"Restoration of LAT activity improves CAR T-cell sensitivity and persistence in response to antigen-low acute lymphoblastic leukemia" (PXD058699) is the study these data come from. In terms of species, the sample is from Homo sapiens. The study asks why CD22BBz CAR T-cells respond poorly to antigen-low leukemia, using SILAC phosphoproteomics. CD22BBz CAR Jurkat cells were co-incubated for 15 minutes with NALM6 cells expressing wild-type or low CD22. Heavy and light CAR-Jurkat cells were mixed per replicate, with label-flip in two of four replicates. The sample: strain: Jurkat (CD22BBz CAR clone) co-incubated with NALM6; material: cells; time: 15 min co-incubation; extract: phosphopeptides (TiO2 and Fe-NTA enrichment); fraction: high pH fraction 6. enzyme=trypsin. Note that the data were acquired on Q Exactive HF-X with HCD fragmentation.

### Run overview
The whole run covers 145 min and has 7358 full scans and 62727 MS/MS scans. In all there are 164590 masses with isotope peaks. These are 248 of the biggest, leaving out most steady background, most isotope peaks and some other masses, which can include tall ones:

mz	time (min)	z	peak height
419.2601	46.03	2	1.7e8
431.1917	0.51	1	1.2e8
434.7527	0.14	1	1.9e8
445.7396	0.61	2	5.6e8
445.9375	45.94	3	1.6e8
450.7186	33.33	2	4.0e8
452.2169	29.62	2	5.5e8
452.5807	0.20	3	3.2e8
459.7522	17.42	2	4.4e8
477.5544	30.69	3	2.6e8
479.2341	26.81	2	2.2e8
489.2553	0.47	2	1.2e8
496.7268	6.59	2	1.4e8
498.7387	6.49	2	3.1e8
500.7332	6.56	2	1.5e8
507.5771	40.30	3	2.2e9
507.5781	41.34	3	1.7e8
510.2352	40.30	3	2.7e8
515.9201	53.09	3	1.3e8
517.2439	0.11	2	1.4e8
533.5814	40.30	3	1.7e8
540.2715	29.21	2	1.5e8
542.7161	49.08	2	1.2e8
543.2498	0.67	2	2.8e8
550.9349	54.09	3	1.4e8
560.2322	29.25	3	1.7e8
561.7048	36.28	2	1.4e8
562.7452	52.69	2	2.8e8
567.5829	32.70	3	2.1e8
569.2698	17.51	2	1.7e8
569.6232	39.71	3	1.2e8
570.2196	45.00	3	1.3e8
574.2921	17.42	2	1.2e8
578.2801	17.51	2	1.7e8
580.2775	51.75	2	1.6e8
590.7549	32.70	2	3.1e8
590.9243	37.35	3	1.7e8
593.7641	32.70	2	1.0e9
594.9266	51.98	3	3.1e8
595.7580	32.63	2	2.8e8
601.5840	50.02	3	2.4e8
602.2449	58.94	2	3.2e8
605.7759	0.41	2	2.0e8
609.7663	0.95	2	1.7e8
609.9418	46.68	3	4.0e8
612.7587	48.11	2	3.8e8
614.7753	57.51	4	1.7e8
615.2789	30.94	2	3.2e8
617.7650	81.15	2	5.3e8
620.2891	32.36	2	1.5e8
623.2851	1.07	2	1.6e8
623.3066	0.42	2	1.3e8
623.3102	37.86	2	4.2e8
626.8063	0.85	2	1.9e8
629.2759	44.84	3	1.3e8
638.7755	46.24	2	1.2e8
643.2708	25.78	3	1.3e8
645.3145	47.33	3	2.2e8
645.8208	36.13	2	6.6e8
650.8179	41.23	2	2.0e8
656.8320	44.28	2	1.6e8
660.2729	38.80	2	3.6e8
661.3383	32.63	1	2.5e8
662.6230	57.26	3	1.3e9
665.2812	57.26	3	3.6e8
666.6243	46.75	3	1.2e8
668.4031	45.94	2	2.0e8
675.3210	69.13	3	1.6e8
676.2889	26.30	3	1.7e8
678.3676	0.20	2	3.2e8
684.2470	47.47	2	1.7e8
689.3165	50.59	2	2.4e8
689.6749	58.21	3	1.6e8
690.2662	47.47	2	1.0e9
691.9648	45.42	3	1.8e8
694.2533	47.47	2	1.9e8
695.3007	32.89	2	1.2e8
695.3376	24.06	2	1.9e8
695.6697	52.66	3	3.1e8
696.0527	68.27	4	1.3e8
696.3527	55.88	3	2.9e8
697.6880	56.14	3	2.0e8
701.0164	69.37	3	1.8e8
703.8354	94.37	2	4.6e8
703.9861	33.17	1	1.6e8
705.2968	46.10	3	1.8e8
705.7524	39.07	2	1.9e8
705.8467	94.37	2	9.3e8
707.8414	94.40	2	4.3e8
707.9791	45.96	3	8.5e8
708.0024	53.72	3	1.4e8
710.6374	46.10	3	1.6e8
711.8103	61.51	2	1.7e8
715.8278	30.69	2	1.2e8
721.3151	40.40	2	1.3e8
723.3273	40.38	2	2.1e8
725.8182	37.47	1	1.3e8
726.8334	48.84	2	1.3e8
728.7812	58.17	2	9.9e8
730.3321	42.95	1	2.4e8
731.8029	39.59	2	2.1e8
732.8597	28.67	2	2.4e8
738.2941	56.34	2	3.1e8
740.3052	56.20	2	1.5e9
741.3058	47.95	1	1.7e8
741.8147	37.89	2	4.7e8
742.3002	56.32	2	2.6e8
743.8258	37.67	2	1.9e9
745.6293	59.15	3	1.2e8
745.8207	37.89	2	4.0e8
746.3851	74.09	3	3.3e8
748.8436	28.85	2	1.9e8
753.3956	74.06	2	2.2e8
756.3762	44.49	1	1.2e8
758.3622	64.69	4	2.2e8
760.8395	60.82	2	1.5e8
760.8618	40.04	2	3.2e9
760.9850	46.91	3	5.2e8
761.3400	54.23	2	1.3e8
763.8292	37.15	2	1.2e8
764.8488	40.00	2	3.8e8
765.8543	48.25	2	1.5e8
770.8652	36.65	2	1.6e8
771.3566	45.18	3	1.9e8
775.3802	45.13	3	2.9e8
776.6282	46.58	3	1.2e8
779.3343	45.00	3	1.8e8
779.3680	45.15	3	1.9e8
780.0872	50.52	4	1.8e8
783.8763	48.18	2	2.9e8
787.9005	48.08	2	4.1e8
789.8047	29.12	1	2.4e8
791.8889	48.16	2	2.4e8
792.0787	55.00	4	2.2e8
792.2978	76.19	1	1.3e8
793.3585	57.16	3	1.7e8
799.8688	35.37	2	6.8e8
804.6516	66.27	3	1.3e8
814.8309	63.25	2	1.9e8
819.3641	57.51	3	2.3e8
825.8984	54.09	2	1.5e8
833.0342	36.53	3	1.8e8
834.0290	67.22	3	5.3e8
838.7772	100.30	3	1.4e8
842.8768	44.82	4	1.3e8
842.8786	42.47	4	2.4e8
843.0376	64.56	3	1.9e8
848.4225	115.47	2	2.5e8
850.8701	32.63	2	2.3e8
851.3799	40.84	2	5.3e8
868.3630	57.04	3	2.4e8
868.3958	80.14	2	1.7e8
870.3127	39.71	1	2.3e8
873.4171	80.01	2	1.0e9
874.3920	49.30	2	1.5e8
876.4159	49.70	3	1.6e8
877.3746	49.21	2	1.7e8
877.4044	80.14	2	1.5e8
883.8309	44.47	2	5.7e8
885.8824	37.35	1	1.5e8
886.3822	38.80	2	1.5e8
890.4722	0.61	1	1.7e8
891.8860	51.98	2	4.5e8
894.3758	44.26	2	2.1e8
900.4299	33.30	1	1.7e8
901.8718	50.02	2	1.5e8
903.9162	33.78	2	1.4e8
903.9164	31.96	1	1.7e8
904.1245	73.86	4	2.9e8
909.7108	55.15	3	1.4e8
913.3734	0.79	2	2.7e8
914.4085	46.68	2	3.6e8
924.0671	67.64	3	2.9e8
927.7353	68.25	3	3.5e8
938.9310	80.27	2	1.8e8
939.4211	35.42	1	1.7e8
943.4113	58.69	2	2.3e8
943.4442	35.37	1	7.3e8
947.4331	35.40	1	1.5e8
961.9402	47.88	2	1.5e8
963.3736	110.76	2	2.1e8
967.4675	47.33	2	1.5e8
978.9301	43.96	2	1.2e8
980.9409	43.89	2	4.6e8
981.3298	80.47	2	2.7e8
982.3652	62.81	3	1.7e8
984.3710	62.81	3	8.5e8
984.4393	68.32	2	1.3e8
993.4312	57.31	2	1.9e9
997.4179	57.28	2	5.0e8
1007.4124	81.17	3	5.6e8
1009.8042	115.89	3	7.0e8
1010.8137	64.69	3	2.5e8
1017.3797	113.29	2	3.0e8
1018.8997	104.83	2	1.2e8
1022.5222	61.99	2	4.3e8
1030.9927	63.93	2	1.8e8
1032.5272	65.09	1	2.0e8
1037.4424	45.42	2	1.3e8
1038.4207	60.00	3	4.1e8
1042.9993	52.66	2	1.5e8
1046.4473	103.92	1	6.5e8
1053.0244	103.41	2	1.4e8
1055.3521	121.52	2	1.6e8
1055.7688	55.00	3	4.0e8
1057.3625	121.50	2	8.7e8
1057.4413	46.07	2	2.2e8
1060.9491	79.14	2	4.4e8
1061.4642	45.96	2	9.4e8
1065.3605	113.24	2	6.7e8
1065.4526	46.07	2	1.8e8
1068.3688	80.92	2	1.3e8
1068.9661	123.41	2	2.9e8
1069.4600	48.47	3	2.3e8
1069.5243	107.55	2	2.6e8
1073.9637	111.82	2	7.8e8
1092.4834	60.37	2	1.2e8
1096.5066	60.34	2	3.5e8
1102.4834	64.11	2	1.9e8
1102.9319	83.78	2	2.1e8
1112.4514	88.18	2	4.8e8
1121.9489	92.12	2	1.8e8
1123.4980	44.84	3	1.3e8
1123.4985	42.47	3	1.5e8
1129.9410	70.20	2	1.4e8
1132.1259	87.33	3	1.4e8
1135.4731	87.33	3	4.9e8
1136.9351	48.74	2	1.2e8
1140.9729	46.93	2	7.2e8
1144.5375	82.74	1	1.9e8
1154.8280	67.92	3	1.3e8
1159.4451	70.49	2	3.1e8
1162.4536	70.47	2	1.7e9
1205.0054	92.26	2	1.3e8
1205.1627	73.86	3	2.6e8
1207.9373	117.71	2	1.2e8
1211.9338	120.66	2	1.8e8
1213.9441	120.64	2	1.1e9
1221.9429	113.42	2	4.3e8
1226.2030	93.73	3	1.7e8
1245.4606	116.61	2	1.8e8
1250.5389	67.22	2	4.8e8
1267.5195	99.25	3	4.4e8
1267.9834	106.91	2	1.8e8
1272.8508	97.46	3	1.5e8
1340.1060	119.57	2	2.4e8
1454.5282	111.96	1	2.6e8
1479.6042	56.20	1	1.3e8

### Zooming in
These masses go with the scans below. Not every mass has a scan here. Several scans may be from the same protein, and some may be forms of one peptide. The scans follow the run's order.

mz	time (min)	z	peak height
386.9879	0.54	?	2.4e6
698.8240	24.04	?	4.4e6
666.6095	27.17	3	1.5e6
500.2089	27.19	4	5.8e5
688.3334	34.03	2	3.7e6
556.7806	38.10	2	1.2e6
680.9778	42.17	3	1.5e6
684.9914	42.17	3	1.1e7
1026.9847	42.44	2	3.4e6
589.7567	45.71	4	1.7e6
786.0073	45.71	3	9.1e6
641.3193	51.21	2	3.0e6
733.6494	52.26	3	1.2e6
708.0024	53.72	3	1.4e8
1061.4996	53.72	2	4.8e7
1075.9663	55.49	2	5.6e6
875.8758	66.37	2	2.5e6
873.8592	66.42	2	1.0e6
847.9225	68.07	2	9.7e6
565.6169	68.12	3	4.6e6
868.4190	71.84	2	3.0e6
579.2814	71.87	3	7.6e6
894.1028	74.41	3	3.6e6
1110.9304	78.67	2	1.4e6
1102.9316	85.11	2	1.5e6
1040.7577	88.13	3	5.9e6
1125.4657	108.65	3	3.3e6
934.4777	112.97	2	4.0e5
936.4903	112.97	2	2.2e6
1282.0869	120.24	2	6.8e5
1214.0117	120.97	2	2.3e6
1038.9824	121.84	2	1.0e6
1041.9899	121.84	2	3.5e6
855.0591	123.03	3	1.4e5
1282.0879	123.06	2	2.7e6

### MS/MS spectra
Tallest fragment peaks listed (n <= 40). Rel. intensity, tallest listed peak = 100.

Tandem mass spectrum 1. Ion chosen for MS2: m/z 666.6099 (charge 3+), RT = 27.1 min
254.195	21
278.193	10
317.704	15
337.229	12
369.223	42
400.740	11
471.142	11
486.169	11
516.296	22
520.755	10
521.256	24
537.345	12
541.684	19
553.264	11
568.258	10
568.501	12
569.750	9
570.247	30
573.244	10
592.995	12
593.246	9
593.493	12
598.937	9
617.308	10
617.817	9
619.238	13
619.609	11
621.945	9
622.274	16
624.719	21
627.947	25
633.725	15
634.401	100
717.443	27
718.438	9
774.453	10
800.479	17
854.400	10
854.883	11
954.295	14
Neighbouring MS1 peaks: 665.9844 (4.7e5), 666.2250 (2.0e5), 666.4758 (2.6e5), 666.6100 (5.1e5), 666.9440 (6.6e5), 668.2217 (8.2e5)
Assigned peaks:
337.23	y3
537.35	y5
634.40	y6
317.70	y6²⁺
570.25	y14³⁺
954.30	b8
541.68	b9²⁺
633.73	b11-H3PO4²⁺
Rank 1: SSDDC[Carbamidomethyl]HDHQTT[Phospho]PSLGVR[Label:13C(6)] - moderate, 75% / SSDDC[Carbamidomethyl]HDHQT[Phospho]TPSLGVR[Label:13C(6)] - very weak, 10%
These differ only in where the modification sits.
From: Protein FAM135A (FAM135A, Q9P2D6)

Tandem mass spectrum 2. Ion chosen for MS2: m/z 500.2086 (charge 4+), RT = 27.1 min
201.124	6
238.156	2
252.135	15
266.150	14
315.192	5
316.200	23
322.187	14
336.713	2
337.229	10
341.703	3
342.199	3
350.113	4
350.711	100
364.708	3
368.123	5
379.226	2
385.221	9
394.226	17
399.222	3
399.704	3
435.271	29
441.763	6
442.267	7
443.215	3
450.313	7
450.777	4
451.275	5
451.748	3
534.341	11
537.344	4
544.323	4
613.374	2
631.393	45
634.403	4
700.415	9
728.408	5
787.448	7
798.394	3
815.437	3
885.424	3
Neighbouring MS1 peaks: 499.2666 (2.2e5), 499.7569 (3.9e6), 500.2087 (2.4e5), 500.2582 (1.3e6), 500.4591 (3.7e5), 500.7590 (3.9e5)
Assigned peaks:
337.23	y3
450.31	y4
537.34	y5
634.40	y6
798.39	y7-NH3
Rank 1: SSDDC[Carbamidomethyl]HDHQTT[Phospho]PSLGVR[Label:13C(6)] - weak, 50% / SSDDC[Carbamidomethyl]HDHQT[Phospho]TPSLGVR[Label:13C(6)] - very weak, 10% / SS[Phospho]DDC[Carbamidomethyl]HDHQTTPSLGVR[Label:13C(6)] - very weak, 5%
These differ only in where the modification sits.
From: Protein FAM135A (FAM135A, Q9P2D6), if the peptide is right

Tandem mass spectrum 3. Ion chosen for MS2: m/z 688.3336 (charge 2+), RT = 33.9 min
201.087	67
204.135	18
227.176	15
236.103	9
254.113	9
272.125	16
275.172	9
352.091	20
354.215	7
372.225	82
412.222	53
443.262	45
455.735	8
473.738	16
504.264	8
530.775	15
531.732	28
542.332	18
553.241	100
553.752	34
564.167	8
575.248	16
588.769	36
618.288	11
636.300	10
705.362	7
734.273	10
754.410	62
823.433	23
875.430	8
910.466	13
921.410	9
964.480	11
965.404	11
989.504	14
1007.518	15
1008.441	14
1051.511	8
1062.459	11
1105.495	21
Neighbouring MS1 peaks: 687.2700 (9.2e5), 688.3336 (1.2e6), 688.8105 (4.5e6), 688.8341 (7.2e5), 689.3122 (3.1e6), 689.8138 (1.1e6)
Assigned peaks:
965.40	y9
1062.46	y10
531.73	y10²⁺
575.25	y11²⁺
227.18	b2
964.48	y10-H3PO4
1051.51	y11-H3PO4
Rank 1: IISPGSST[Phospho]PSSTR[Label:13C(6)] - very weak, 35% / IISPGSS[Phospho]TPSSTR[Label:13C(6)] - very weak, 15% / IISPGSSTPS[Phospho]STR[Label:13C(6)] - very weak, 5% / IISPGS[Phospho]STPSSTR[Label:13C(6)] - very weak, 5%
These differ only in where the modification sits.
From: Regulation of nuclear pre-mRNA domain-containing protein 2 (RPRD2, Q5VT52), if the peptide is right

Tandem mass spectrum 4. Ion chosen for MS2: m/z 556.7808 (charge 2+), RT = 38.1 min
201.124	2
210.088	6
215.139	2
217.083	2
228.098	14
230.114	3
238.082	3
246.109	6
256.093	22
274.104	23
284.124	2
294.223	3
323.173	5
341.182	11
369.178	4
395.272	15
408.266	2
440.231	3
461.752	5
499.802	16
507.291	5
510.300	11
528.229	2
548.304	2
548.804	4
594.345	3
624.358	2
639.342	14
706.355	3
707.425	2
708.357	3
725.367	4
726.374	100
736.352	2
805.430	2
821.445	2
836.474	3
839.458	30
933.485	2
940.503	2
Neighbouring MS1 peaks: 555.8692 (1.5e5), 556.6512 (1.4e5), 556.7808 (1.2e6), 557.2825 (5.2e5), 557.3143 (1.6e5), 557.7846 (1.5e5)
Assigned peaks:
294.22	y2
395.27	y3
510.30	y4
639.34	y5
726.37	y6
839.46	y7
940.50	y8
274.10	b3
708.36	y6-H2O
821.45	y7-H2O
461.75	y8-H2O²⁺
256.09	b3-H2O
369.18	b4-H2O
246.11	a3
201.12	IS internal
215.14	TI internal
217.08	SE internal
Rank 1: DGTISEDTIR[Label:13C(6)] - very strong, 99%
From: Tumor susceptibility gene 101 protein (TSG101, Q99816)

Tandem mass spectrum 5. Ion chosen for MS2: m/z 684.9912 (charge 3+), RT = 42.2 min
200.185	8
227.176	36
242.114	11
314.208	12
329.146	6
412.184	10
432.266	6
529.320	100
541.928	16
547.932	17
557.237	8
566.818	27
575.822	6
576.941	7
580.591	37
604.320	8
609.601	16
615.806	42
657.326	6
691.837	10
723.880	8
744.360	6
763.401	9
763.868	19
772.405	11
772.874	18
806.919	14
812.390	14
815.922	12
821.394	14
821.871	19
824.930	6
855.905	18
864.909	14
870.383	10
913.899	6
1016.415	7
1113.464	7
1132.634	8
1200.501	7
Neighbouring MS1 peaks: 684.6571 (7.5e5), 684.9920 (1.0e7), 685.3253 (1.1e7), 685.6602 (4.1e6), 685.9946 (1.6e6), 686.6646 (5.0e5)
Assigned peaks:
432.27	y4
529.32	y5
615.81	y11²⁺
870.38	y16²⁺
580.59	y16³⁺
913.90	y17²⁺
609.60	y17³⁺
227.18	b2
314.21	b3
1132.63	y11-H3PO4
566.82	y11-H3PO4²⁺
657.33	y12-H3PO4²⁺
744.36	y14-H3PO4²⁺
772.87	y15-H3PO4²⁺
821.39	y16-H3PO4²⁺
864.91	y17-H3PO4²⁺
242.11	SPG internal
329.15	SPGS internal
Rank 1: IISPGSST[Phospho]PSSTR[Label:13C(6)]S[Phospho]PPPGR[Label:13C(6)] - weak, 60% / IISPGSST[Phospho]PSS[Phospho]TR[Label:13C(6)]SPPPGR[Label:13C(6)] - very weak, 10% / IISPGSST[Phospho]PS[Phospho]STR[Label:13C(6)]SPPPGR[Label:13C(6)] - very weak, 5% / IISPGSST[Phospho]PSST[Phospho]R[Label:13C(6)]SPPPGR[Label:13C(6)] - very weak, 5%
These differ only in where the modification sits.
From: Regulation of nuclear pre-mRNA domain-containing protein 2 (RPRD2, Q5VT52)

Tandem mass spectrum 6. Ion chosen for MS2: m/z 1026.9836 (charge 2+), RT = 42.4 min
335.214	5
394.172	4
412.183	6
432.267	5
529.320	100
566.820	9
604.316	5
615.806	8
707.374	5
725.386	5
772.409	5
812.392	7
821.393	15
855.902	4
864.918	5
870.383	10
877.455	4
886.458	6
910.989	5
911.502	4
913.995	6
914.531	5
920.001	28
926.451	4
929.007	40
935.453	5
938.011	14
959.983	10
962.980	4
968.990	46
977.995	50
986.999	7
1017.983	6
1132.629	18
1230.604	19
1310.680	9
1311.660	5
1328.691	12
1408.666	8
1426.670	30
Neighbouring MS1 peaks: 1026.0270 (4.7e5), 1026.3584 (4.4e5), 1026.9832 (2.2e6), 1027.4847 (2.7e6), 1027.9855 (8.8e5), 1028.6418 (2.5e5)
Assigned peaks:
335.21	y3
432.27	y4
529.32	y5
1230.60	y11
615.81	y11²⁺
870.38	y16²⁺
1132.63	y11-H3PO4
566.82	y11-H3PO4²⁺
821.39	y16-H3PO4²⁺
864.92	y17-H3PO4²⁺
725.39	b8-H3PO4
1426.67	b14-H3PO4
978.00	precursor-H3PO4²⁺
1017.98	precursor-H2O²⁺
Rank 1: IISPGSST[Phospho]PSSTR[Label:13C(6)]S[Phospho]PPPGR[Label:13C(6)] - moderate, 65% / IISPGS[Phospho]STPSSTR[Label:13C(6)]S[Phospho]PPPGR[Label:13C(6)] - very weak, 15%
These differ only in where the modification sits.
From: Regulation of nuclear pre-mRNA domain-containing protein 2 (RPRD2, Q5VT52), if the peptide is right

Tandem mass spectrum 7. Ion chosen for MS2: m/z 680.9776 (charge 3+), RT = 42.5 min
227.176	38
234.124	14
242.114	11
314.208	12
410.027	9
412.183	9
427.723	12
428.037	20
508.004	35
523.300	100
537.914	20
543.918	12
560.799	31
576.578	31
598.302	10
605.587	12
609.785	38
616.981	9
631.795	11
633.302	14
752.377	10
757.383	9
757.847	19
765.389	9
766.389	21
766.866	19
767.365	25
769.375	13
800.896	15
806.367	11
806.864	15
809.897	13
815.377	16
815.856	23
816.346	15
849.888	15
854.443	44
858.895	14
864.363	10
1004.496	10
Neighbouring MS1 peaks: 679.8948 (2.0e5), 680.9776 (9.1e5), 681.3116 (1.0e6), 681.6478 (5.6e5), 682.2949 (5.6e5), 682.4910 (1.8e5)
Assigned peaks:
523.30	y5
609.79	y11²⁺
864.36	y16²⁺
576.58	y16³⁺
605.59	y17³⁺
227.18	b2
314.21	b3
560.80	y11-H3PO4²⁺
815.38	y16-H3PO4²⁺
858.90	y17-H3PO4²⁺
242.11	SPG internal
Rank 1: IISPGSST[Phospho]PSSTRS[Phospho]PPPGR - very weak, 20% / IISPGS[Phospho]STPSSTRS[Phospho]PPPGR - very weak, 15% / IISPGSS[Phospho]TPSSTRS[Phospho]PPPGR - very weak, 10%
These differ only in where the modification sits.
From: Regulation of nuclear pre-mRNA domain-containing protein 2 (RPRD2, Q5VT52), if the peptide is right

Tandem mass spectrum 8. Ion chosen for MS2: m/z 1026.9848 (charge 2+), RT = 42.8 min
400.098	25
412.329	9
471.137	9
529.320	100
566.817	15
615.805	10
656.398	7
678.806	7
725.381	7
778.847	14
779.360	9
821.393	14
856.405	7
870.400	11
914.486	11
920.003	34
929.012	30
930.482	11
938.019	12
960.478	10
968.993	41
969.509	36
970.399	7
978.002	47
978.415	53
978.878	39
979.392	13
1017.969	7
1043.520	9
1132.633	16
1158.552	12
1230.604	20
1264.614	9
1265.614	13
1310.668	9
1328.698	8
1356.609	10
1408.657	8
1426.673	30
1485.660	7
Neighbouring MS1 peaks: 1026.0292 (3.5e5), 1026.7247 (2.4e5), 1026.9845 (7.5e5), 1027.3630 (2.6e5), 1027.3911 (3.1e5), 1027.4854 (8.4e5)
Assigned peaks:
529.32	y5
1230.60	y11
615.81	y11²⁺
1132.63	y11-H3PO4
566.82	y11-H3PO4²⁺
821.39	y16-H3PO4²⁺
725.38	b8-H3PO4
1426.67	b14-H3PO4
978.00	precursor-H3PO4²⁺
1017.97	precursor-H2O²⁺
Rank 1: IISPGSST[Phospho]PSSTR[Label:13C(6)]S[Phospho]PPPGR[Label:13C(6)] - weak, 45% / IISPGS[Phospho]STPSSTR[Label:13C(6)]S[Phospho]PPPGR[Label:13C(6)] - very weak, 5%
These differ only in where the modification sits.
From: Regulation of nuclear pre-mRNA domain-containing protein 2 (RPRD2, Q5VT52), if the peptide is right

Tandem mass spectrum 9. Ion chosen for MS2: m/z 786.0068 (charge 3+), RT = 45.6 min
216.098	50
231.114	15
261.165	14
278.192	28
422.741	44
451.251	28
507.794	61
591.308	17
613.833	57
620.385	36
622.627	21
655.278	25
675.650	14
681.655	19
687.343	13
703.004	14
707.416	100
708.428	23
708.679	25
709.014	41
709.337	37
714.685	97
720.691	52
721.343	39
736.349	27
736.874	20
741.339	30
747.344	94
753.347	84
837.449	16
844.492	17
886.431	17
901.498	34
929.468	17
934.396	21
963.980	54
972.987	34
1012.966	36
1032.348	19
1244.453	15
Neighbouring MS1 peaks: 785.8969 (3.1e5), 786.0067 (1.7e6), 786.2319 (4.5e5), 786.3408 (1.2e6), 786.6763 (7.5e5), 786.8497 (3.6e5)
Assigned peaks:
278.19	y2
620.39	y5
707.42	y6
422.74	y7²⁺
901.50	y8
451.25	y8²⁺
507.79	y9²⁺
613.83	y11²⁺
886.43	y15²⁺
216.10	b2
261.17	y2-NH3
837.45	y15-H3PO4²⁺
1244.45	b11-H3PO4
753.35	precursor-H3PO4³⁺
Rank 1: TNS[Phospho]SDSER[Label:13C(6)]S[Phospho]PDLGHSTQIPR[Label:13C(6)] - weak, 40% / TNSS[Phospho]DSER[Label:13C(6)]S[Phospho]PDLGHSTQIPR[Label:13C(6)] - weak, 40% / TNS[Phospho]SDS[Phospho]ER[Label:13C(6)]SPDLGHSTQIPR[Label:13C(6)] - very weak, 10%
These differ only in where the modification sits.
From: Phosphofurin acidic cluster sorting protein 1 (PACS1, Q6VY07)

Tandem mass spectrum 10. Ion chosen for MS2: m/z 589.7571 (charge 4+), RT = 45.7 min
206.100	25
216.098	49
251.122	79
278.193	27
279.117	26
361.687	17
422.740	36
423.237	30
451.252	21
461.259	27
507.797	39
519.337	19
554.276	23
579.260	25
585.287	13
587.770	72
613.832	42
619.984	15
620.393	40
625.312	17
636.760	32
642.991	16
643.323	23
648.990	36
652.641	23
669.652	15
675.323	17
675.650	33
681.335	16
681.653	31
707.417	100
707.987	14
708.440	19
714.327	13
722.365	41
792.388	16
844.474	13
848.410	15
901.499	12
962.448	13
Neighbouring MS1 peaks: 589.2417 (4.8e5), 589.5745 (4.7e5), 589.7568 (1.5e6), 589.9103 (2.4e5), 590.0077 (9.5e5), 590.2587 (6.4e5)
Assigned peaks:
278.19	y2
519.34	y4
620.39	y5
707.42	y6
844.47	y7
422.74	y7²⁺
901.50	y8
451.25	y8²⁺
507.80	y9²⁺
613.83	y11²⁺
216.10	b2
Rank 1: TNSS[Phospho]DSER[Label:13C(6)]S[Phospho]PDLGHSTQIPR[Label:13C(6)] - very weak, 25% / TNS[Phospho]SDSER[Label:13C(6)]S[Phospho]PDLGHSTQIPR[Label:13C(6)] - very weak, 20% / TNSSDS[Phospho]ER[Label:13C(6)]S[Phospho]PDLGHSTQIPR[Label:13C(6)] - very weak, 20% / TNSS[Phospho]DS[Phospho]ER[Label:13C(6)]SPDLGHSTQIPR[Label:13C(6)] - very weak, 10%
These differ only in where the modification sits.
From: Phosphofurin acidic cluster sorting protein 1 (PACS1, Q6VY07), if the peptide is right

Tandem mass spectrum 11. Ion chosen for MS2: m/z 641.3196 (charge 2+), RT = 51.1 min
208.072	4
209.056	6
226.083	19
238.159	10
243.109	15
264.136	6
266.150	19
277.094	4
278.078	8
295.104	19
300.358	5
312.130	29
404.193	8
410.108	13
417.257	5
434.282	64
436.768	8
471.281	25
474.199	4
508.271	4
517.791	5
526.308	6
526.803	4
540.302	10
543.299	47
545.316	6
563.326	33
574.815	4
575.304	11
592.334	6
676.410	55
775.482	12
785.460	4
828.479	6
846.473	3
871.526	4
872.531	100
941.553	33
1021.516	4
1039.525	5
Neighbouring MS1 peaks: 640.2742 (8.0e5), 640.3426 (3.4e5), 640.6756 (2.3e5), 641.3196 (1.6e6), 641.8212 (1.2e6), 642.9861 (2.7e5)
Assigned peaks:
238.16	y2
434.28	y4
563.33	y5
676.41	y6
775.48	y7
872.53	y8
436.77	y8²⁺
1039.53	y9
243.11	b2
410.11	b3
417.26	y4-NH3
545.32	y5-H2O
941.55	y9-H3PO4
1021.52	y9-H2O
471.28	y9-H3PO4²⁺
226.08	b2-NH3
312.13	b3-H3PO4
592.33	precursor-H3PO4²⁺
Rank 1: NQS[Phospho]PVLEPVGR[Label:13C(6)] - very strong, 99%
From: Ribosomal protein S6 kinase alpha-3 (RPS6KA3, P51812)

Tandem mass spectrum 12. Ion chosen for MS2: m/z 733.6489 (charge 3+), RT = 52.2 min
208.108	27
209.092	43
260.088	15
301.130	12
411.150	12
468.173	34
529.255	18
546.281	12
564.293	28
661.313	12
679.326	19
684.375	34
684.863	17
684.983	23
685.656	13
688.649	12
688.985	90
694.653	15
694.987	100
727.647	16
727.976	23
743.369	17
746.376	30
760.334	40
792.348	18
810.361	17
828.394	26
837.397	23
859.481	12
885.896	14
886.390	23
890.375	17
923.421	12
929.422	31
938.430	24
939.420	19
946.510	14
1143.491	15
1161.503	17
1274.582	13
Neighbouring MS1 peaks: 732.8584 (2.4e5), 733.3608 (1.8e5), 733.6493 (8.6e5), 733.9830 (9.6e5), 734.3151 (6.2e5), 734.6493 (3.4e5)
Assigned peaks:
792.35	y13²⁺
886.39	y15²⁺
564.29	y5-H3PO4
679.33	y6-H3PO4
810.36	y7-H3PO4
743.37	y13-H3PO4²⁺
837.40	y15-H3PO4²⁺
938.43	y17-H3PO4²⁺
208.11	b2-H2O
209.09	b2-NH3
411.15	b4-NH3
468.17	b5-NH3
890.38	b8-NH3
1161.50	b11-NH3
1274.58	b12-NH3
760.33	b14-H2O²⁺
727.65	precursor-H2O³⁺
727.98	precursor-NH3³⁺
260.09	SDG internal
Rank 1: QPSDGMER[Label:13C(6)]PSSLMDSS[Phospho]QEK[Label:2H(4)] - weak, 45% / QPSDGMER[Label:13C(6)]PSSLMDS[Phospho]SQEK[Label:2H(4)] - weak, 40%
These differ only in where the modification sits.
From: Regulation of nuclear pre-mRNA domain-containing protein 2 (RPRD2, Q5VT52)

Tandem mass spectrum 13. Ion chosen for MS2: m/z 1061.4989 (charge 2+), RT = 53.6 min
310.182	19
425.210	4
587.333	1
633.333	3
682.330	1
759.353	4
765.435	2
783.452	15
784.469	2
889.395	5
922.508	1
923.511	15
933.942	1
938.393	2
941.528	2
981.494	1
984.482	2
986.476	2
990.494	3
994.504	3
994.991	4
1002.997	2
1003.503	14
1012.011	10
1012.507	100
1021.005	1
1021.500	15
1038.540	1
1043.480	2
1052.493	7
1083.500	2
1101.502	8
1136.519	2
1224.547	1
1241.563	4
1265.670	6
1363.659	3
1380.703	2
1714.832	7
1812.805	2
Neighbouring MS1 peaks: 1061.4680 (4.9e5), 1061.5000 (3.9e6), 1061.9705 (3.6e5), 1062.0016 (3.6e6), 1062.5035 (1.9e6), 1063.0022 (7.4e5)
Assigned peaks:
310.18	y2
425.21	y3
587.33	y4
783.45	y6
1021.50	y8
1136.52	y9
1363.66	y11
682.33	y11²⁺
933.94	y16²⁺
759.35	b8
986.48	b10
1101.50	b11
1812.81	b17
765.44	y6-H2O
923.51	y8-H3PO4
1038.54	y9-H3PO4
1265.67	y11-H3PO4
633.33	y11-H3PO4²⁺
1380.70	y12-H3PO4
1083.50	b11-H2O
1241.56	b13-H3PO4
1714.83	b17-H3PO4
1012.51	precursor-H3PO4²⁺
1052.49	precursor-H2O²⁺
Rank 1: GPTSTSIDNIDGT[Phospho]PVR[Label:13C(6)]DER[Label:13C(6)] - very strong, 99%
From: Regulation of nuclear pre-mRNA domain-containing protein 2 (RPRD2, Q5VT52)

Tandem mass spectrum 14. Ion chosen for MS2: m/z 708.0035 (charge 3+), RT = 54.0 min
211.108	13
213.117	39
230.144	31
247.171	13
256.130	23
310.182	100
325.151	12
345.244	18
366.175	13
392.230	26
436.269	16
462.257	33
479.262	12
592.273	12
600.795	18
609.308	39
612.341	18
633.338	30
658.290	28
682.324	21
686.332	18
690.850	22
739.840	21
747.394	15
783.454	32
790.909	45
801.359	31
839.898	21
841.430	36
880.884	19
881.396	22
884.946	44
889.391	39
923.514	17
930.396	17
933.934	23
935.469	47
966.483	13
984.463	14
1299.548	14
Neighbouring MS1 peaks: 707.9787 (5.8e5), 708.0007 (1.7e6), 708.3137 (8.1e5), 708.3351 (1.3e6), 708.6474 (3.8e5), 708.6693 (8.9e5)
The same neutral mass as scan 13, at another charge and at about the same time. Shared peaks include that scan's y2, y6, y11²⁺ and y16²⁺.
Assigned peaks:
310.18	y2
783.45	y6
392.23	y6²⁺
682.32	y11²⁺
739.84	y12²⁺
839.90	y14²⁺
933.93	y16²⁺
984.46	y17²⁺
256.13	b3
923.51	y8-H3PO4
462.26	y8-H3PO4²⁺
633.34	y11-H3PO4²⁺
690.85	y12-H3PO4²⁺
747.39	y13-H3PO4²⁺
790.91	y14-H3PO4²⁺
841.43	y15-H3PO4²⁺
884.95	y16-H3PO4²⁺
935.47	y17-H3PO4²⁺
325.15	b4-H2O
Rank 1: GPTSTSIDNIDGT[Phospho]PVR[Label:13C(6)]DER[Label:13C(6)] - very strong, 99%
From: Regulation of nuclear pre-mRNA domain-containing protein 2 (RPRD2, Q5VT52)

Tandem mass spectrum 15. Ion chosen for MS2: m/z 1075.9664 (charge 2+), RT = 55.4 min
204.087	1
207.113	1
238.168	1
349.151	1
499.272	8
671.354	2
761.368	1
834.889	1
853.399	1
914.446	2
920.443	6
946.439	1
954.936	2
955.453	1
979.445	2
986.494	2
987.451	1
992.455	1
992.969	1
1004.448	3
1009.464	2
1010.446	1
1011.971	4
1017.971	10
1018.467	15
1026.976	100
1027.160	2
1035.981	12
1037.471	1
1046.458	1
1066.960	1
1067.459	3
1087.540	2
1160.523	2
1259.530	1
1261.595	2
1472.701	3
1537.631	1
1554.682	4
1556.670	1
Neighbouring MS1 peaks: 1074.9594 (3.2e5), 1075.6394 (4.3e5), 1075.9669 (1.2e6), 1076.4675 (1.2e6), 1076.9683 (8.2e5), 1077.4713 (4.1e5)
Assigned peaks:
238.17	y2
671.35	y7
986.49	y10
1087.54	y11
1261.60	y13
1472.70	y15
349.15	b3
207.11	a2
1026.98	precursor-H3PO4²⁺
1066.96	precursor-H2O²⁺
1067.46	precursor-H2O²⁺ iso1
Rank 1: SFNYS[Phospho]PNSSTSEVSSTSASK[Label:2H(4)] - weak, 55% / SFNY[Phospho]SPNSSTSEVSSTSASK[Label:2H(4)] - very weak, 5%
These differ only in where the modification sits.
From: Regulation of nuclear pre-mRNA domain-containing protein 2 (RPRD2, Q5VT52), if the peptide is right

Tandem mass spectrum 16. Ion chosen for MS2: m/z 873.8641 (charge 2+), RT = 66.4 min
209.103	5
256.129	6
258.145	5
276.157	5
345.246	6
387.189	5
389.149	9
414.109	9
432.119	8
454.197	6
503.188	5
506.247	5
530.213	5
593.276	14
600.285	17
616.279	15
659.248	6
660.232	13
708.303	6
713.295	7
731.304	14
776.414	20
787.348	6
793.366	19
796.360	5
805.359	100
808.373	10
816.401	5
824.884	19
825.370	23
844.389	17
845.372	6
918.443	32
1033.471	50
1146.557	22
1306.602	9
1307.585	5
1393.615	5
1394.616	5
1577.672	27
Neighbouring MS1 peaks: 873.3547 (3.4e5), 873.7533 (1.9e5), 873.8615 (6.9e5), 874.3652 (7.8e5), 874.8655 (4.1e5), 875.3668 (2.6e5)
Assigned peaks:
276.16	y2
506.25	y4
593.28	y5
708.30	y6
805.36	y7
918.44	y8
1033.47	y9
1146.56	y10
1306.60	y11
1393.62	y12
258.15	y2-H2O
387.19	y3-H2O
787.35	y7-H2O
256.13	b3-H3PO4
503.19	b5-H3PO4
616.28	b6-H3PO4
731.30	b7-H3PO4
844.39	b8-H3PO4
824.88	precursor-H3PO4²⁺
389.15	C[Carbamidomethyl]LD internal
530.21	PDSTE internal
1394.62	y12 iso1
Rank 1: VS[Phospho]SSC[Carbamidomethyl]LDLPDSTEEK - weak, 60% / VSS[Phospho]SC[Carbamidomethyl]LDLPDSTEEK - very weak, 35%
These differ only in where the modification sits.
From: Regulation of nuclear pre-mRNA domain-containing protein 2 (RPRD2, Q5VT52)

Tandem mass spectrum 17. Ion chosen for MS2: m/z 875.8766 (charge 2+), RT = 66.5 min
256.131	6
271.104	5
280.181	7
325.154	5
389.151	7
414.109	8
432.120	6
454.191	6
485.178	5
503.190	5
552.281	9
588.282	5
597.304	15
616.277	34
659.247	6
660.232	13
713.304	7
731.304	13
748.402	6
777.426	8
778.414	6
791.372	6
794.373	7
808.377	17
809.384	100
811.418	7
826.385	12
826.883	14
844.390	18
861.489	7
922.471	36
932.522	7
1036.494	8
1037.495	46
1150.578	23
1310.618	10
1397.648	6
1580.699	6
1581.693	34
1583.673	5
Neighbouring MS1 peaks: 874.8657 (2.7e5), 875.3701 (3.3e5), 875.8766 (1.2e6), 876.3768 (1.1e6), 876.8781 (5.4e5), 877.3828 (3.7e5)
Assigned peaks:
280.18	y2
597.30	y5
809.38	y7
922.47	y8
1037.50	y9
1150.58	y10
1310.62	y11
1397.65	y12
791.37	y7-H2O
256.13	b3-H3PO4
503.19	b5-H3PO4
616.28	b6-H3PO4
731.30	b7-H3PO4
844.39	b8-H3PO4
826.88	precursor-H3PO4²⁺
389.15	C[Carbamidomethyl]LD internal
Rank 1: VS[Phospho]SSC[Carbamidomethyl]LDLPDSTEEK[Label:2H(4)] - weak, 60% / VSS[Phospho]SC[Carbamidomethyl]LDLPDSTEEK[Label:2H(4)] - very weak, 35%
These differ only in where the modification sits.
From: Regulation of nuclear pre-mRNA domain-containing protein 2 (RPRD2, Q5VT52)

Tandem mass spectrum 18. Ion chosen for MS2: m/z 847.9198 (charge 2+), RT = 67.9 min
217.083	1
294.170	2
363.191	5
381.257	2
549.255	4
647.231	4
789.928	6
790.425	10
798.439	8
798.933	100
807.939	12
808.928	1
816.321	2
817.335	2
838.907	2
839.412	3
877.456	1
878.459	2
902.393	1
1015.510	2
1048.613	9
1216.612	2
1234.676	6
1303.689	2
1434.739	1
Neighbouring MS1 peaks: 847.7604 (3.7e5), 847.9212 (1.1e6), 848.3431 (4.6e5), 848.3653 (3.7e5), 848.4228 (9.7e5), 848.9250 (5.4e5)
Assigned peaks:
381.26	y3
1048.61	y9
1234.68	y11
294.17	b2
647.23	b5
1303.69	y12-H3PO4
1434.74	y13-H3PO4
363.19	b3-H3PO4
549.26	b5-H3PO4
1216.61	b11-H3PO4
798.93	precursor-H3PO4²⁺
839.41	precursor-NH3²⁺
217.08	ES internal
Rank 1: R[Label:13C(6)]MS[Phospho]GEPIQTVESIR[Label:13C(6)] - strong, 90%
From: Regulation of nuclear pre-mRNA domain-containing protein 2 (RPRD2, Q5VT52)

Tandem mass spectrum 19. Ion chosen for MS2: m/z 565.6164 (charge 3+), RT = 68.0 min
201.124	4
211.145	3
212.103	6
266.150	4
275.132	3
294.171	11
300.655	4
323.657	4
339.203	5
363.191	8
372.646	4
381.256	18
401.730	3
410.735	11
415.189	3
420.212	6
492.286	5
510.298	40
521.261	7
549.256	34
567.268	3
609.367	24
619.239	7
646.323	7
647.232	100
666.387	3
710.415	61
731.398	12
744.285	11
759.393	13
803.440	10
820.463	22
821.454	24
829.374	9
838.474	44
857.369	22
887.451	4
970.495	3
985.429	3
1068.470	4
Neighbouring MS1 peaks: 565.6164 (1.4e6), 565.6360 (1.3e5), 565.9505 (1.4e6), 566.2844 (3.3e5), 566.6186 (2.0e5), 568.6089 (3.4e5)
The same neutral mass as scan 18, in a different charge state and at about the same time. The peaks in common include that scan's b2, b5 and y3.
Assigned peaks:
381.26	y3
510.30	y4
609.37	y5
710.42	y6
838.47	y7
294.17	b2
647.23	b5
744.29	b6
372.65	b6²⁺
857.37	b7
985.43	b8
492.29	y4-H2O
820.46	y7-H2O
821.45	y7-NH3
410.74	y7-H2O²⁺
363.19	b3-H3PO4
420.21	b4-H3PO4
549.26	b5-H3PO4
275.13	b5-H3PO4²⁺
323.66	b6-H3PO4²⁺
759.39	b7-H3PO4
887.45	b8-H3PO4
1068.47	b9-H2O
619.24	a5
829.37	a7
201.12	TV internal
211.15	PI internal
339.20	PIQ internal
Rank 1: R[Label:13C(6)]MS[Phospho]GEPIQTVESIR[Label:13C(6)] - very strong, 99%
From: Regulation of nuclear pre-mRNA domain-containing protein 2 (RPRD2, Q5VT52)

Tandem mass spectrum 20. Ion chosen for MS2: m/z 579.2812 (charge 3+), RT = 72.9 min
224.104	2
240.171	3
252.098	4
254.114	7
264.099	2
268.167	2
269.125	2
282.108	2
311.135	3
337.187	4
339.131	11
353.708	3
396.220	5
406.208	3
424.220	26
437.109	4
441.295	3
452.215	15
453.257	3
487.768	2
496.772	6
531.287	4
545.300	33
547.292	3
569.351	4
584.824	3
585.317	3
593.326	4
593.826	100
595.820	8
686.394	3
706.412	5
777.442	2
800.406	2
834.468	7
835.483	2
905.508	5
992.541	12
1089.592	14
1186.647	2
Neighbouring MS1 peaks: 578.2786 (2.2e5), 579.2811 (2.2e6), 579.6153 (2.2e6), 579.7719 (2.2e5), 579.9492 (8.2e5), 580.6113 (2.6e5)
Assigned peaks:
441.30	y3
569.35	y4
706.41	y5
353.71	y5²⁺
777.44	y6
834.47	y7
905.51	y8
453.26	y8²⁺
992.54	y9
496.77	y9²⁺
1089.59	y10
545.30	y10²⁺
1186.65	y11
593.83	y11²⁺
437.11	b4
487.77	y9-H2O²⁺
584.82	y11-H2O²⁺
585.32	y11-NH3²⁺
282.11	b3-H3PO4
339.13	b4-H3PO4
452.22	b5-H3PO4
268.17	PGI internal
Rank 1: DS[Phospho]PGIPPSAGAHQLFR[Label:13C(6)] - very strong, 99%
From: Ribosomal protein S6 kinase alpha-1 (RPS6KA1, Q15418)

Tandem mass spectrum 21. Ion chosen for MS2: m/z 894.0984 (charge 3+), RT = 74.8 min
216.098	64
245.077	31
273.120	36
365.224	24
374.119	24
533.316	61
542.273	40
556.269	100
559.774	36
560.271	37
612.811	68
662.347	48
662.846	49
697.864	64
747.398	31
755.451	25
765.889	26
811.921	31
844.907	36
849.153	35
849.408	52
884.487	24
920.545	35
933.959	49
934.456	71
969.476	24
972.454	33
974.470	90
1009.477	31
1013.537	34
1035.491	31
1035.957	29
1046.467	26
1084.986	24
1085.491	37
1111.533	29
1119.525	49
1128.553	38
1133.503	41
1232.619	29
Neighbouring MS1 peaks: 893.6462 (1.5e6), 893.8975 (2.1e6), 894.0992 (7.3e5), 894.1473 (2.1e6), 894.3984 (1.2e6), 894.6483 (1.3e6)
Assigned peaks: none
Rank 1: unknown

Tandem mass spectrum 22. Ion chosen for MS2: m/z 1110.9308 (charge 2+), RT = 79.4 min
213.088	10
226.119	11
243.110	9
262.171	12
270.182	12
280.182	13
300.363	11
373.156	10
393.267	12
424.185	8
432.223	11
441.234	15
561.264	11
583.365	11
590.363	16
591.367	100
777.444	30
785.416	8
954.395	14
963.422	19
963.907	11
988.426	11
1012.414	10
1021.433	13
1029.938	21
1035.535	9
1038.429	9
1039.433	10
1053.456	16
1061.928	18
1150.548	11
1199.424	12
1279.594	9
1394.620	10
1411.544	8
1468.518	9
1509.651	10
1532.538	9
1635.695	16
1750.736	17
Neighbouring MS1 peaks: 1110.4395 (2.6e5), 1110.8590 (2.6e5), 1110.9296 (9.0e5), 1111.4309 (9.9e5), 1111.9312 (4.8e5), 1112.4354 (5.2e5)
Assigned peaks:
280.18	y2
393.27	y3
591.37	y5
777.44	y6
1035.54	y8
1150.55	y9
1279.59	y10
1394.62	y11
1509.65	y12
373.16	b3
262.17	y2-H2O
1635.70	y14-H3PO4
1750.74	y15-H3PO4
988.43	y17-H3PO4²⁺
424.19	b4-CH4SO
1532.54	b13-H3PO4
1061.93	precursor-H3PO4²⁺
226.12	PQ internal
441.23	PTLE internal
Rank 1: M[Oxidation]PQDGS[Phospho]DDEDEEWPTLEK[Label:2H(4)] - very strong, 99%
From: Bystin (BYSL, Q13895)

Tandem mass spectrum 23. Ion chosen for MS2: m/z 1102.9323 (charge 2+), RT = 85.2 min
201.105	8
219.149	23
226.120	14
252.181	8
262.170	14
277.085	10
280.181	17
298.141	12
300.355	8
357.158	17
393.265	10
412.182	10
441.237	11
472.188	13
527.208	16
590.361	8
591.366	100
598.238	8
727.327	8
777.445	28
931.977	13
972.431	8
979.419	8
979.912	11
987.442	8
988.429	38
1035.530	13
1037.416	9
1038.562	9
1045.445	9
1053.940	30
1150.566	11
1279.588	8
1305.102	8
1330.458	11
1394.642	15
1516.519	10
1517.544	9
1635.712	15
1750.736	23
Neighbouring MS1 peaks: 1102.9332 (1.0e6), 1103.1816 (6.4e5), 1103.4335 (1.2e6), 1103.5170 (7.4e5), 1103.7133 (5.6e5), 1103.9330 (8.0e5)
Compared with scan 22, the neutral mass is about 16.00 Da lighter. The peaks in common include that scan's y2, y3, y5, y6, y8, y9 and y11. Shifted by that mass: that scan's b3 to 357.16.
Assigned peaks:
280.18	y2
393.27	y3
591.37	y5
777.45	y6
1035.53	y8
1150.57	y9
1394.64	y11
1037.42	y17²⁺
357.16	b3
472.19	b4
262.17	y2-H2O
1635.71	y14-H3PO4
1750.74	y15-H3PO4
988.43	y17-H3PO4²⁺
1516.52	b13-H3PO4
201.11	a2
1053.94	precursor-H3PO4²⁺
226.12	PQ internal
441.24	PTLE internal
Rank 1: MPQDGS[Phospho]DDEDEEWPTLEK[Label:2H(4)] - very strong, 99%
From: Bystin (BYSL, Q13895)

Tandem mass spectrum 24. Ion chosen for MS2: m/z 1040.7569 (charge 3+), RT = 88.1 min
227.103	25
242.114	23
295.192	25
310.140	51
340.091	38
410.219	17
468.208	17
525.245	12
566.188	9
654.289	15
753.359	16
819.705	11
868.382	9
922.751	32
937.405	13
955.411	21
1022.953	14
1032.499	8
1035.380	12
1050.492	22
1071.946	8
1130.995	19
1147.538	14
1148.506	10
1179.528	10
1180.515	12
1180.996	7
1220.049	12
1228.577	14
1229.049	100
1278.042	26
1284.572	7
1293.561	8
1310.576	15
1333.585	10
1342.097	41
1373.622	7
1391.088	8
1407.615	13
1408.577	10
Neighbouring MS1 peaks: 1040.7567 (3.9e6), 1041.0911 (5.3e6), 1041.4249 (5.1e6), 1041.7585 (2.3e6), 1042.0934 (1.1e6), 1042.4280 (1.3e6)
Assigned peaks:
295.19	y3
410.22	y4
525.25	y5
654.29	y6
753.36	y7
868.38	y8
1035.38	y9
1071.95	y18²⁺
1278.04	y22²⁺
1391.09	y24²⁺
340.09	b3
566.19	b5
937.41	y9-H3PO4
1050.49	y10-H3PO4
1179.53	y11-H3PO4
1310.58	y12-H3PO4
1022.95	y18-H3PO4²⁺
1131.00	y20-H3PO4²⁺
1180.52	y21-H3PO4²⁺
1229.05	y22-H3PO4²⁺
1293.56	y23-H3PO4²⁺
1342.10	y24-H3PO4²⁺
242.11	b3-H3PO4
468.21	b5-H3PO4
227.10	PE internal
Rank 1: SAT[Phospho]PEPVTDNR[Label:13C(6)]DVEDMELS[Phospho]DVEDDGSK[Label:2H(4)] - weak, 55% / S[Phospho]ATPEPVTDNR[Label:13C(6)]DVEDMELS[Phospho]DVEDDGSK[Label:2H(4)] - weak, 45%
These differ only in where the modification sits.
From: Regulation of nuclear pre-mRNA domain-containing protein 2 (RPRD2, Q5VT52)

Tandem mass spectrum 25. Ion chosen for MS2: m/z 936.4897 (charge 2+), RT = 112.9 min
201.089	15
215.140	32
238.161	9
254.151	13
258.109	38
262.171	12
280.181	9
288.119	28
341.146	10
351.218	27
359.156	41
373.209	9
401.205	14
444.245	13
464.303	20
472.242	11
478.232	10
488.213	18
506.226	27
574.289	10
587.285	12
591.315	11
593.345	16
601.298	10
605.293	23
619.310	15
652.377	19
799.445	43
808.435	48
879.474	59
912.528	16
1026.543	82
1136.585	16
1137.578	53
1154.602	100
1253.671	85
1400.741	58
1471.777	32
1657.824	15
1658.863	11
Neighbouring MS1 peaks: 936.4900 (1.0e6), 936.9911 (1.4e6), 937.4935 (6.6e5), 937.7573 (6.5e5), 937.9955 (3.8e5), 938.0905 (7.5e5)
Assigned peaks:
280.18	y2
351.22	y3
464.30	y4
593.35	y5
808.44	y7
879.47	y8
1026.54	y9
1154.60	y10
1253.67	y11
1400.74	y12
1471.78	y13
215.14	b2
401.21	b4
472.24	b5
619.31	b6
262.17	y2-H2O
1136.59	y10-H2O
1137.58	y10-NH3
254.15	b3-H2O
601.30	b6-H2O
373.21	a4
444.25	a5
591.32	a6
201.09	EA internal
258.11	QE internal
288.12	TGE internal
359.16	TGEA internal
Rank 1: ITGEAFVQFASQELAEK[Label:2H(4)] - very strong, 99%
From: Heterogeneous nuclear ribonucleoprotein F (HNRNPF, P52597)

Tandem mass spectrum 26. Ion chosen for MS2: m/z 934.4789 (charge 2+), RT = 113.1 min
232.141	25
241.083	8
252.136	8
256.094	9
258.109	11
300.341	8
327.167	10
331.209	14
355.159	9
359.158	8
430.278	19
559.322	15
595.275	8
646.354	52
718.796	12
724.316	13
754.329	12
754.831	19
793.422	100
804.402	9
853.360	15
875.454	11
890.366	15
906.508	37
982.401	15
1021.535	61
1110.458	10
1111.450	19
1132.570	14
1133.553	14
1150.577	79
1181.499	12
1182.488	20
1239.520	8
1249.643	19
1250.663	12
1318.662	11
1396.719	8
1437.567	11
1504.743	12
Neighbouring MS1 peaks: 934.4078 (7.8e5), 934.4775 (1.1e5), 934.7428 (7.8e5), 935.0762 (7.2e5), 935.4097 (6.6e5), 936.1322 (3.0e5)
Compared with scan 25, this peptide measures about 4.02 Da lighter. Shifted by that mass: scan 25's y7 to 804.40, y8 to 875.45, y10 to 1150.58, y11 to 1249.64, y12 to 1396.72.
Assigned peaks:
804.40	y7
875.45	y8
1150.58	y10
1249.64	y11
1396.72	y12
1132.57	y10-H2O
1133.55	b11-H2O
1504.74	b14-NH3
258.11	GEA internal
359.16	TGEA internal
Rank 1: ITGEAFVQFASQELAEK - strong, 90%
From: Heterogeneous nuclear ribonucleoprotein F (HNRNPF, P52597)

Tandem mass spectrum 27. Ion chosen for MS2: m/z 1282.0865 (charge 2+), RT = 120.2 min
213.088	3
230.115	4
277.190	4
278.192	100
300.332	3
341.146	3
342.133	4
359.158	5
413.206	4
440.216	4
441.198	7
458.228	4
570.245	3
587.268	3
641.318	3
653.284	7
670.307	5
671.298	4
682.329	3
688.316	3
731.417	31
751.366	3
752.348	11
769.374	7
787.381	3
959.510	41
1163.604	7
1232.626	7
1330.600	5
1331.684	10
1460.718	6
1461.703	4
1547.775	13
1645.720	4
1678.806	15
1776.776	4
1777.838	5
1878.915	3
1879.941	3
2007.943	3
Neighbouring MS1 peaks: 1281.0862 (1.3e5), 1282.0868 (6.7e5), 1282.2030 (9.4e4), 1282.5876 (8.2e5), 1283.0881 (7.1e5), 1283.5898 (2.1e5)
Assigned peaks:
278.19	y2
731.42	y6
959.51	y8
1163.60	y10
1330.60	y11
1645.72	y14
1776.78	y15
230.12	b2
359.16	b3
458.23	b4
587.27	b5
688.32	b6
787.38	b7
1232.63	y11-H3PO4
1331.68	y12-H3PO4
1460.72	y13-H3PO4
1547.78	y14-H3PO4
1678.81	y15-H3PO4
1878.92	y17-H3PO4
2007.94	y18-H3PO4
213.09	b2-NH3
341.15	b3-H2O
342.13	b3-NH3
440.22	b4-H2O
441.20	b4-NH3
570.25	b5-NH3
670.31	b6-H2O
671.30	b6-NH3
769.37	b7-H2O
682.33	PMPQLD internal
Rank 1: QTEVETVMSEVS[Phospho]GFPMPQLDPR[Label:13C(6)] - very strong, 99%
From: Bystin (BYSL, Q13895)

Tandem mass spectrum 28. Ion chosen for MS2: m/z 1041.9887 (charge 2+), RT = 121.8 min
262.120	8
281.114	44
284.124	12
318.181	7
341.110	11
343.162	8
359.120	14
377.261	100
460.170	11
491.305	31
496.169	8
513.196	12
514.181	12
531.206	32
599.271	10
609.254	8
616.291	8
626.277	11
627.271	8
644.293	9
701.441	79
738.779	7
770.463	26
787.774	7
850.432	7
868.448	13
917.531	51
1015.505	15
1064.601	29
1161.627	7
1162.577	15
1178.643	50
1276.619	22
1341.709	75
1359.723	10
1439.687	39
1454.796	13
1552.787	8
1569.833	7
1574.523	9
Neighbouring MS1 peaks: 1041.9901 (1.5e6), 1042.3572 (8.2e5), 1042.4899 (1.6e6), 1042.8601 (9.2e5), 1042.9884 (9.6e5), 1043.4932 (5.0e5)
Assigned peaks:
377.26	y3
491.31	y4
701.44	y6
868.45	y7
1015.51	y8
1162.58	y9
1276.62	y10
1439.69	y11
531.21	b5
644.29	b6
770.46	y7-H3PO4
850.43	y7-H2O
917.53	y8-H3PO4
1064.60	y9-H3PO4
1178.64	y10-H3PO4
1341.71	y11-H3PO4
1454.80	y12-H3PO4
1569.83	y13-H3PO4
284.12	b3-H2O
513.20	b5-H2O
514.18	b5-NH3
626.28	b6-H2O
262.12	NF internal
341.11	END-H2O internal
343.16	NDI internal
359.12	END internal
460.17	TEND internal
Rank 1: ATENDIYNFFS[Phospho]PLNPVR[Label:13C(6)] - very strong, 99%
From: Heterogeneous nuclear ribonucleoprotein F (HNRNPF, P52597) (or a close relative)

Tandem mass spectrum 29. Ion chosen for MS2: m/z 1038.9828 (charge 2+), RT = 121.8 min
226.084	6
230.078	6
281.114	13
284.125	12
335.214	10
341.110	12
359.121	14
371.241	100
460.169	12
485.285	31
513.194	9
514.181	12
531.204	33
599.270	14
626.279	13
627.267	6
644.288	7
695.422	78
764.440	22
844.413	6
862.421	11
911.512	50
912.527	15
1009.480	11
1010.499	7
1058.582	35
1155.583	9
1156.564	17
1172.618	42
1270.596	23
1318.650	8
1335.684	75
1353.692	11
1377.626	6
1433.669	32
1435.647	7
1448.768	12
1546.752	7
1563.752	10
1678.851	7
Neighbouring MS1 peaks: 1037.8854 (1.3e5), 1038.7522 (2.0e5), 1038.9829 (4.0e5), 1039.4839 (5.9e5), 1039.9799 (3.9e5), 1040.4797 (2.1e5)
Against scan 28, the neutral mass is about 6.01 Da lighter. Shared peaks include that scan's b5 and b6. Shifted by that mass: that scan's y3 to 371.24, y4 to 485.29, y6 to 695.42, y7 to 862.42, y8 to 1009.48.
Assigned peaks:
371.24	y3
485.29	y4
695.42	y6
862.42	y7
1009.48	y8
1156.56	y9
1270.60	y10
1433.67	y11
1546.75	y12
531.20	b5
644.29	b6
764.44	y7-H3PO4
844.41	y7-H2O
911.51	y8-H3PO4
1058.58	y9-H3PO4
1172.62	y10-H3PO4
1335.68	y11-H3PO4
1448.77	y12-H3PO4
284.13	b3-H2O
513.19	b5-H2O
514.18	b5-NH3
626.28	b6-H2O
627.27	b6-NH3
230.08	ND internal
341.11	END-H2O internal
359.12	END internal
460.17	TEND internal
Rank 1: ATENDIYNFFS[Phospho]PLNPVR - very strong, 99%
From: Heterogeneous nuclear ribonucleoprotein F (HNRNPF, P52597) (or a close relative)

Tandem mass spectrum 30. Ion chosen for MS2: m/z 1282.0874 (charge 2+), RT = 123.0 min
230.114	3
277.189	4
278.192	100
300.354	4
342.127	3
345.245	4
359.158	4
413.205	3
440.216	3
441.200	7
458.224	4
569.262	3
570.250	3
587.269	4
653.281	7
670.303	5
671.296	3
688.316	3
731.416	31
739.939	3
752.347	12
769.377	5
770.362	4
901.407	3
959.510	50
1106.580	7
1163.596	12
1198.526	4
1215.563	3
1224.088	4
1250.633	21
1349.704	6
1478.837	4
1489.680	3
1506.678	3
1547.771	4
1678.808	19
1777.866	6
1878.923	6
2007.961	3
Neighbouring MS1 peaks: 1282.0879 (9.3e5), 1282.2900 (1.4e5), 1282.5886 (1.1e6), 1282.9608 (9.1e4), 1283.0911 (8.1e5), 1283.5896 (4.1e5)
Same precursor as scan 27, but 3 min later. A modification may sit on another residue here, which would move the fragments between the two sites. Shared peaks include scan 27's b3, b4, b5, b6, y2, y6, y8 and y10.
Assigned peaks:
278.19	y2
731.42	y6
959.51	y8
1106.58	y9
1163.60	y10
1250.63	y11
1349.70	y12
230.11	b2
359.16	b3
458.22	b4
587.27	b5
688.32	b6
1547.77	y14-H3PO4
1678.81	y15-H3PO4
1777.87	y16-H3PO4
1878.92	y17-H3PO4
2007.96	y18-H3PO4
342.13	b3-NH3
440.22	b4-H2O
441.20	b4-NH3
569.26	b5-H2O
670.30	b6-H2O
671.30	b6-NH3
769.38	b7-H2O
770.36	b7-NH3
901.41	b8-NH3
1215.56	b11-H3PO4
1506.68	b14-H3PO4
Rank 1: QTEVETVMS[Phospho]EVSGFPMPQLDPR[Label:13C(6)] - very strong, 99%
From: Bystin (BYSL, Q13895)

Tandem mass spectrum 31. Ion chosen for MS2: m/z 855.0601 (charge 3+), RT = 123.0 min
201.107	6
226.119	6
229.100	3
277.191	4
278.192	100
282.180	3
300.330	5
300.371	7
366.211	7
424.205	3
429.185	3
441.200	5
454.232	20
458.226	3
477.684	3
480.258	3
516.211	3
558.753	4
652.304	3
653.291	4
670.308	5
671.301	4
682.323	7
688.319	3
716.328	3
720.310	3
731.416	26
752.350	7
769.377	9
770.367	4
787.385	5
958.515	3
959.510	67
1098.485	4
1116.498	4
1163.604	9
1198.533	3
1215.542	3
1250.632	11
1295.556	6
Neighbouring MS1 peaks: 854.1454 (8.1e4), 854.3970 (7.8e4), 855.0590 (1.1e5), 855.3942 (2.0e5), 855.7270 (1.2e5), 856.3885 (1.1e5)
Same neutral mass as scan 27, at another charge, but 3 min later. A modification may sit on another residue here, which would move the fragments between the two sites. The peaks in common include that scan's b4, b6, b7, y2, y6, y8 and y10.
Assigned peaks:
278.19	y2
731.42	y6
366.21	y6²⁺
959.51	y8
480.26	y8²⁺
1163.60	y10
1250.63	y11
458.23	b4
688.32	b6
787.39	b7
441.20	b4-NH3
670.31	b6-H2O
769.38	b7-H2O
1116.50	b10-H3PO4
201.11	PM-CO internal
226.12	PQ internal
229.10	PM internal
454.23	PQLD internal
682.32	PMPQLD internal
Rank 1: QTEVETVMS[Phospho]EVSGFPMPQLDPR[Label:13C(6)] - strong, 90%
From: Bystin (BYSL, Q13895)

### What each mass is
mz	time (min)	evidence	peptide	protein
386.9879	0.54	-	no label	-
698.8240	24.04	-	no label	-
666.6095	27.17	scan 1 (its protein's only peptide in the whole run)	SSDDC[Carbamidomethyl]HDHQTT[Phospho]PSLGVR[Label:13C(6)] (site uncertain)	FAM135A (rests on one peptide)
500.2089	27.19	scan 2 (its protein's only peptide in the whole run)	SSDDC[Carbamidomethyl]HDHQTT[Phospho]PSLGVR[Label:13C(6)] (uncertain)	FAM135A, if the peptide is right (rests on one peptide)
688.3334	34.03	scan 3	IISPGSST[Phospho]PSSTR[Label:13C(6)] (only a guess)	RPRD2, if the peptide is right
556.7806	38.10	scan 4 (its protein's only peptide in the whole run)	DGTISEDTIR[Label:13C(6)]	TSG101 (rests on one peptide)
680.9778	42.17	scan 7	IISPGSST[Phospho]PSSTRS[Phospho]PPPGR (only a guess)	RPRD2, if the peptide is right
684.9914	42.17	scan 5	IISPGSST[Phospho]PSSTR[Label:13C(6)]S[Phospho]PPPGR[Label:13C(6)] (site uncertain)	RPRD2
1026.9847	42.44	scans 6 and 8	IISPGSST[Phospho]PSSTR[Label:13C(6)]S[Phospho]PPPGR[Label:13C(6)] (uncertain)	RPRD2, if the peptide is right
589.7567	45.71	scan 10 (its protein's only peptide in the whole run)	TNSS[Phospho]DSER[Label:13C(6)]S[Phospho]PDLGHSTQIPR[Label:13C(6)] (only a guess)	PACS1, if the peptide is right (rests on one peptide)
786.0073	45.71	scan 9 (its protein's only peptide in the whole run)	TNS[Phospho]SDSER[Label:13C(6)]S[Phospho]PDLGHSTQIPR[Label:13C(6)] (site uncertain)	PACS1 (rests on one peptide)
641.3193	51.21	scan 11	NQS[Phospho]PVLEPVGR[Label:13C(6)]	RPS6KA3
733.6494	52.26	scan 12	QPSDGMER[Label:13C(6)]PSSLMDSS[Phospho]QEK[Label:2H(4)] (site uncertain)	RPRD2
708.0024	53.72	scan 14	GPTSTSIDNIDGT[Phospho]PVR[Label:13C(6)]DER[Label:13C(6)]	RPRD2
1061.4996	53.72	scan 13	GPTSTSIDNIDGT[Phospho]PVR[Label:13C(6)]DER[Label:13C(6)]	RPRD2
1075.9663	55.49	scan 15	SFNYS[Phospho]PNSSTSEVSSTSASK[Label:2H(4)] (uncertain)	RPRD2, if the peptide is right
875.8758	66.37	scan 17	VS[Phospho]SSC[Carbamidomethyl]LDLPDSTEEK[Label:2H(4)] (site uncertain)	RPRD2
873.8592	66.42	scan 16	VS[Phospho]SSC[Carbamidomethyl]LDLPDSTEEK (site uncertain)	RPRD2
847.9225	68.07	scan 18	R[Label:13C(6)]MS[Phospho]GEPIQTVESIR[Label:13C(6)]	RPRD2
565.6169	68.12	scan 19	R[Label:13C(6)]MS[Phospho]GEPIQTVESIR[Label:13C(6)]	RPRD2
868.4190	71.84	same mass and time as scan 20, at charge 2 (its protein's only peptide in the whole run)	DS[Phospho]PGIPPSAGAHQLFR[Label:13C(6)]	RPS6KA1 (rests on one peptide)
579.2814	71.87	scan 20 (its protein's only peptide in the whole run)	DS[Phospho]PGIPPSAGAHQLFR[Label:13C(6)]	RPS6KA1 (rests on one peptide)
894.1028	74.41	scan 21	no label	-
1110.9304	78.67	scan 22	M[Oxidation]PQDGS[Phospho]DDEDEEWPTLEK[Label:2H(4)]	BYSL
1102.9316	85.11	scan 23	MPQDGS[Phospho]DDEDEEWPTLEK[Label:2H(4)]	BYSL
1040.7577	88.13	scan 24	SAT[Phospho]PEPVTDNR[Label:13C(6)]DVEDMELS[Phospho]DVEDDGSK[Label:2H(4)] (site uncertain)	RPRD2
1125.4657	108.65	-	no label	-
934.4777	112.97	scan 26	ITGEAFVQFASQELAEK	HNRNPF
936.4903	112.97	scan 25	ITGEAFVQFASQELAEK[Label:2H(4)]	HNRNPF
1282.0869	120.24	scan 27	QTEVETVMSEVS[Phospho]GFPMPQLDPR[Label:13C(6)]	BYSL
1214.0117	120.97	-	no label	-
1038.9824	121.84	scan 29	ATENDIYNFFS[Phospho]PLNPVR	HNRNPF (or a close relative)
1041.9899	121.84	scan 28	ATENDIYNFFS[Phospho]PLNPVR[Label:13C(6)]	HNRNPF (or a close relative)
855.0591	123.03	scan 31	QTEVETVMS[Phospho]EVSGFPMPQLDPR[Label:13C(6)]	BYSL
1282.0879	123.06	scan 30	QTEVETVMS[Phospho]EVSGFPMPQLDPR[Label:13C(6)]	BYSL

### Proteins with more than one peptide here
- Scans 5, 12, 13, 14, 16, 17, 18, 19 and 24: 6 peptides of Regulation of nuclear pre-mRNA domain-containing protein 2 (RPRD2, Q5VT52). These scans cover residues 356-382, 711-729, 756-774, 802-820, 1067-1081 and 1097-1110 of its 1461 residues. Scans 3, 6, 7, 8 and 15 may belong here too.
- Scans 22, 23, 27, 30 and 31: 2 peptides of Bystin (BYSL, Q13895). These scans cover residues 93-110 and 159-180 of its 437 residues.
- Scans 25, 26, 28 and 29: 2 peptides of Heterogeneous nuclear ribonucleoprotein F (HNRNPF, P52597). These scans cover residues 151-167 and 300-316 of its 415 residues. 1 of the peptides could also come from a close relative.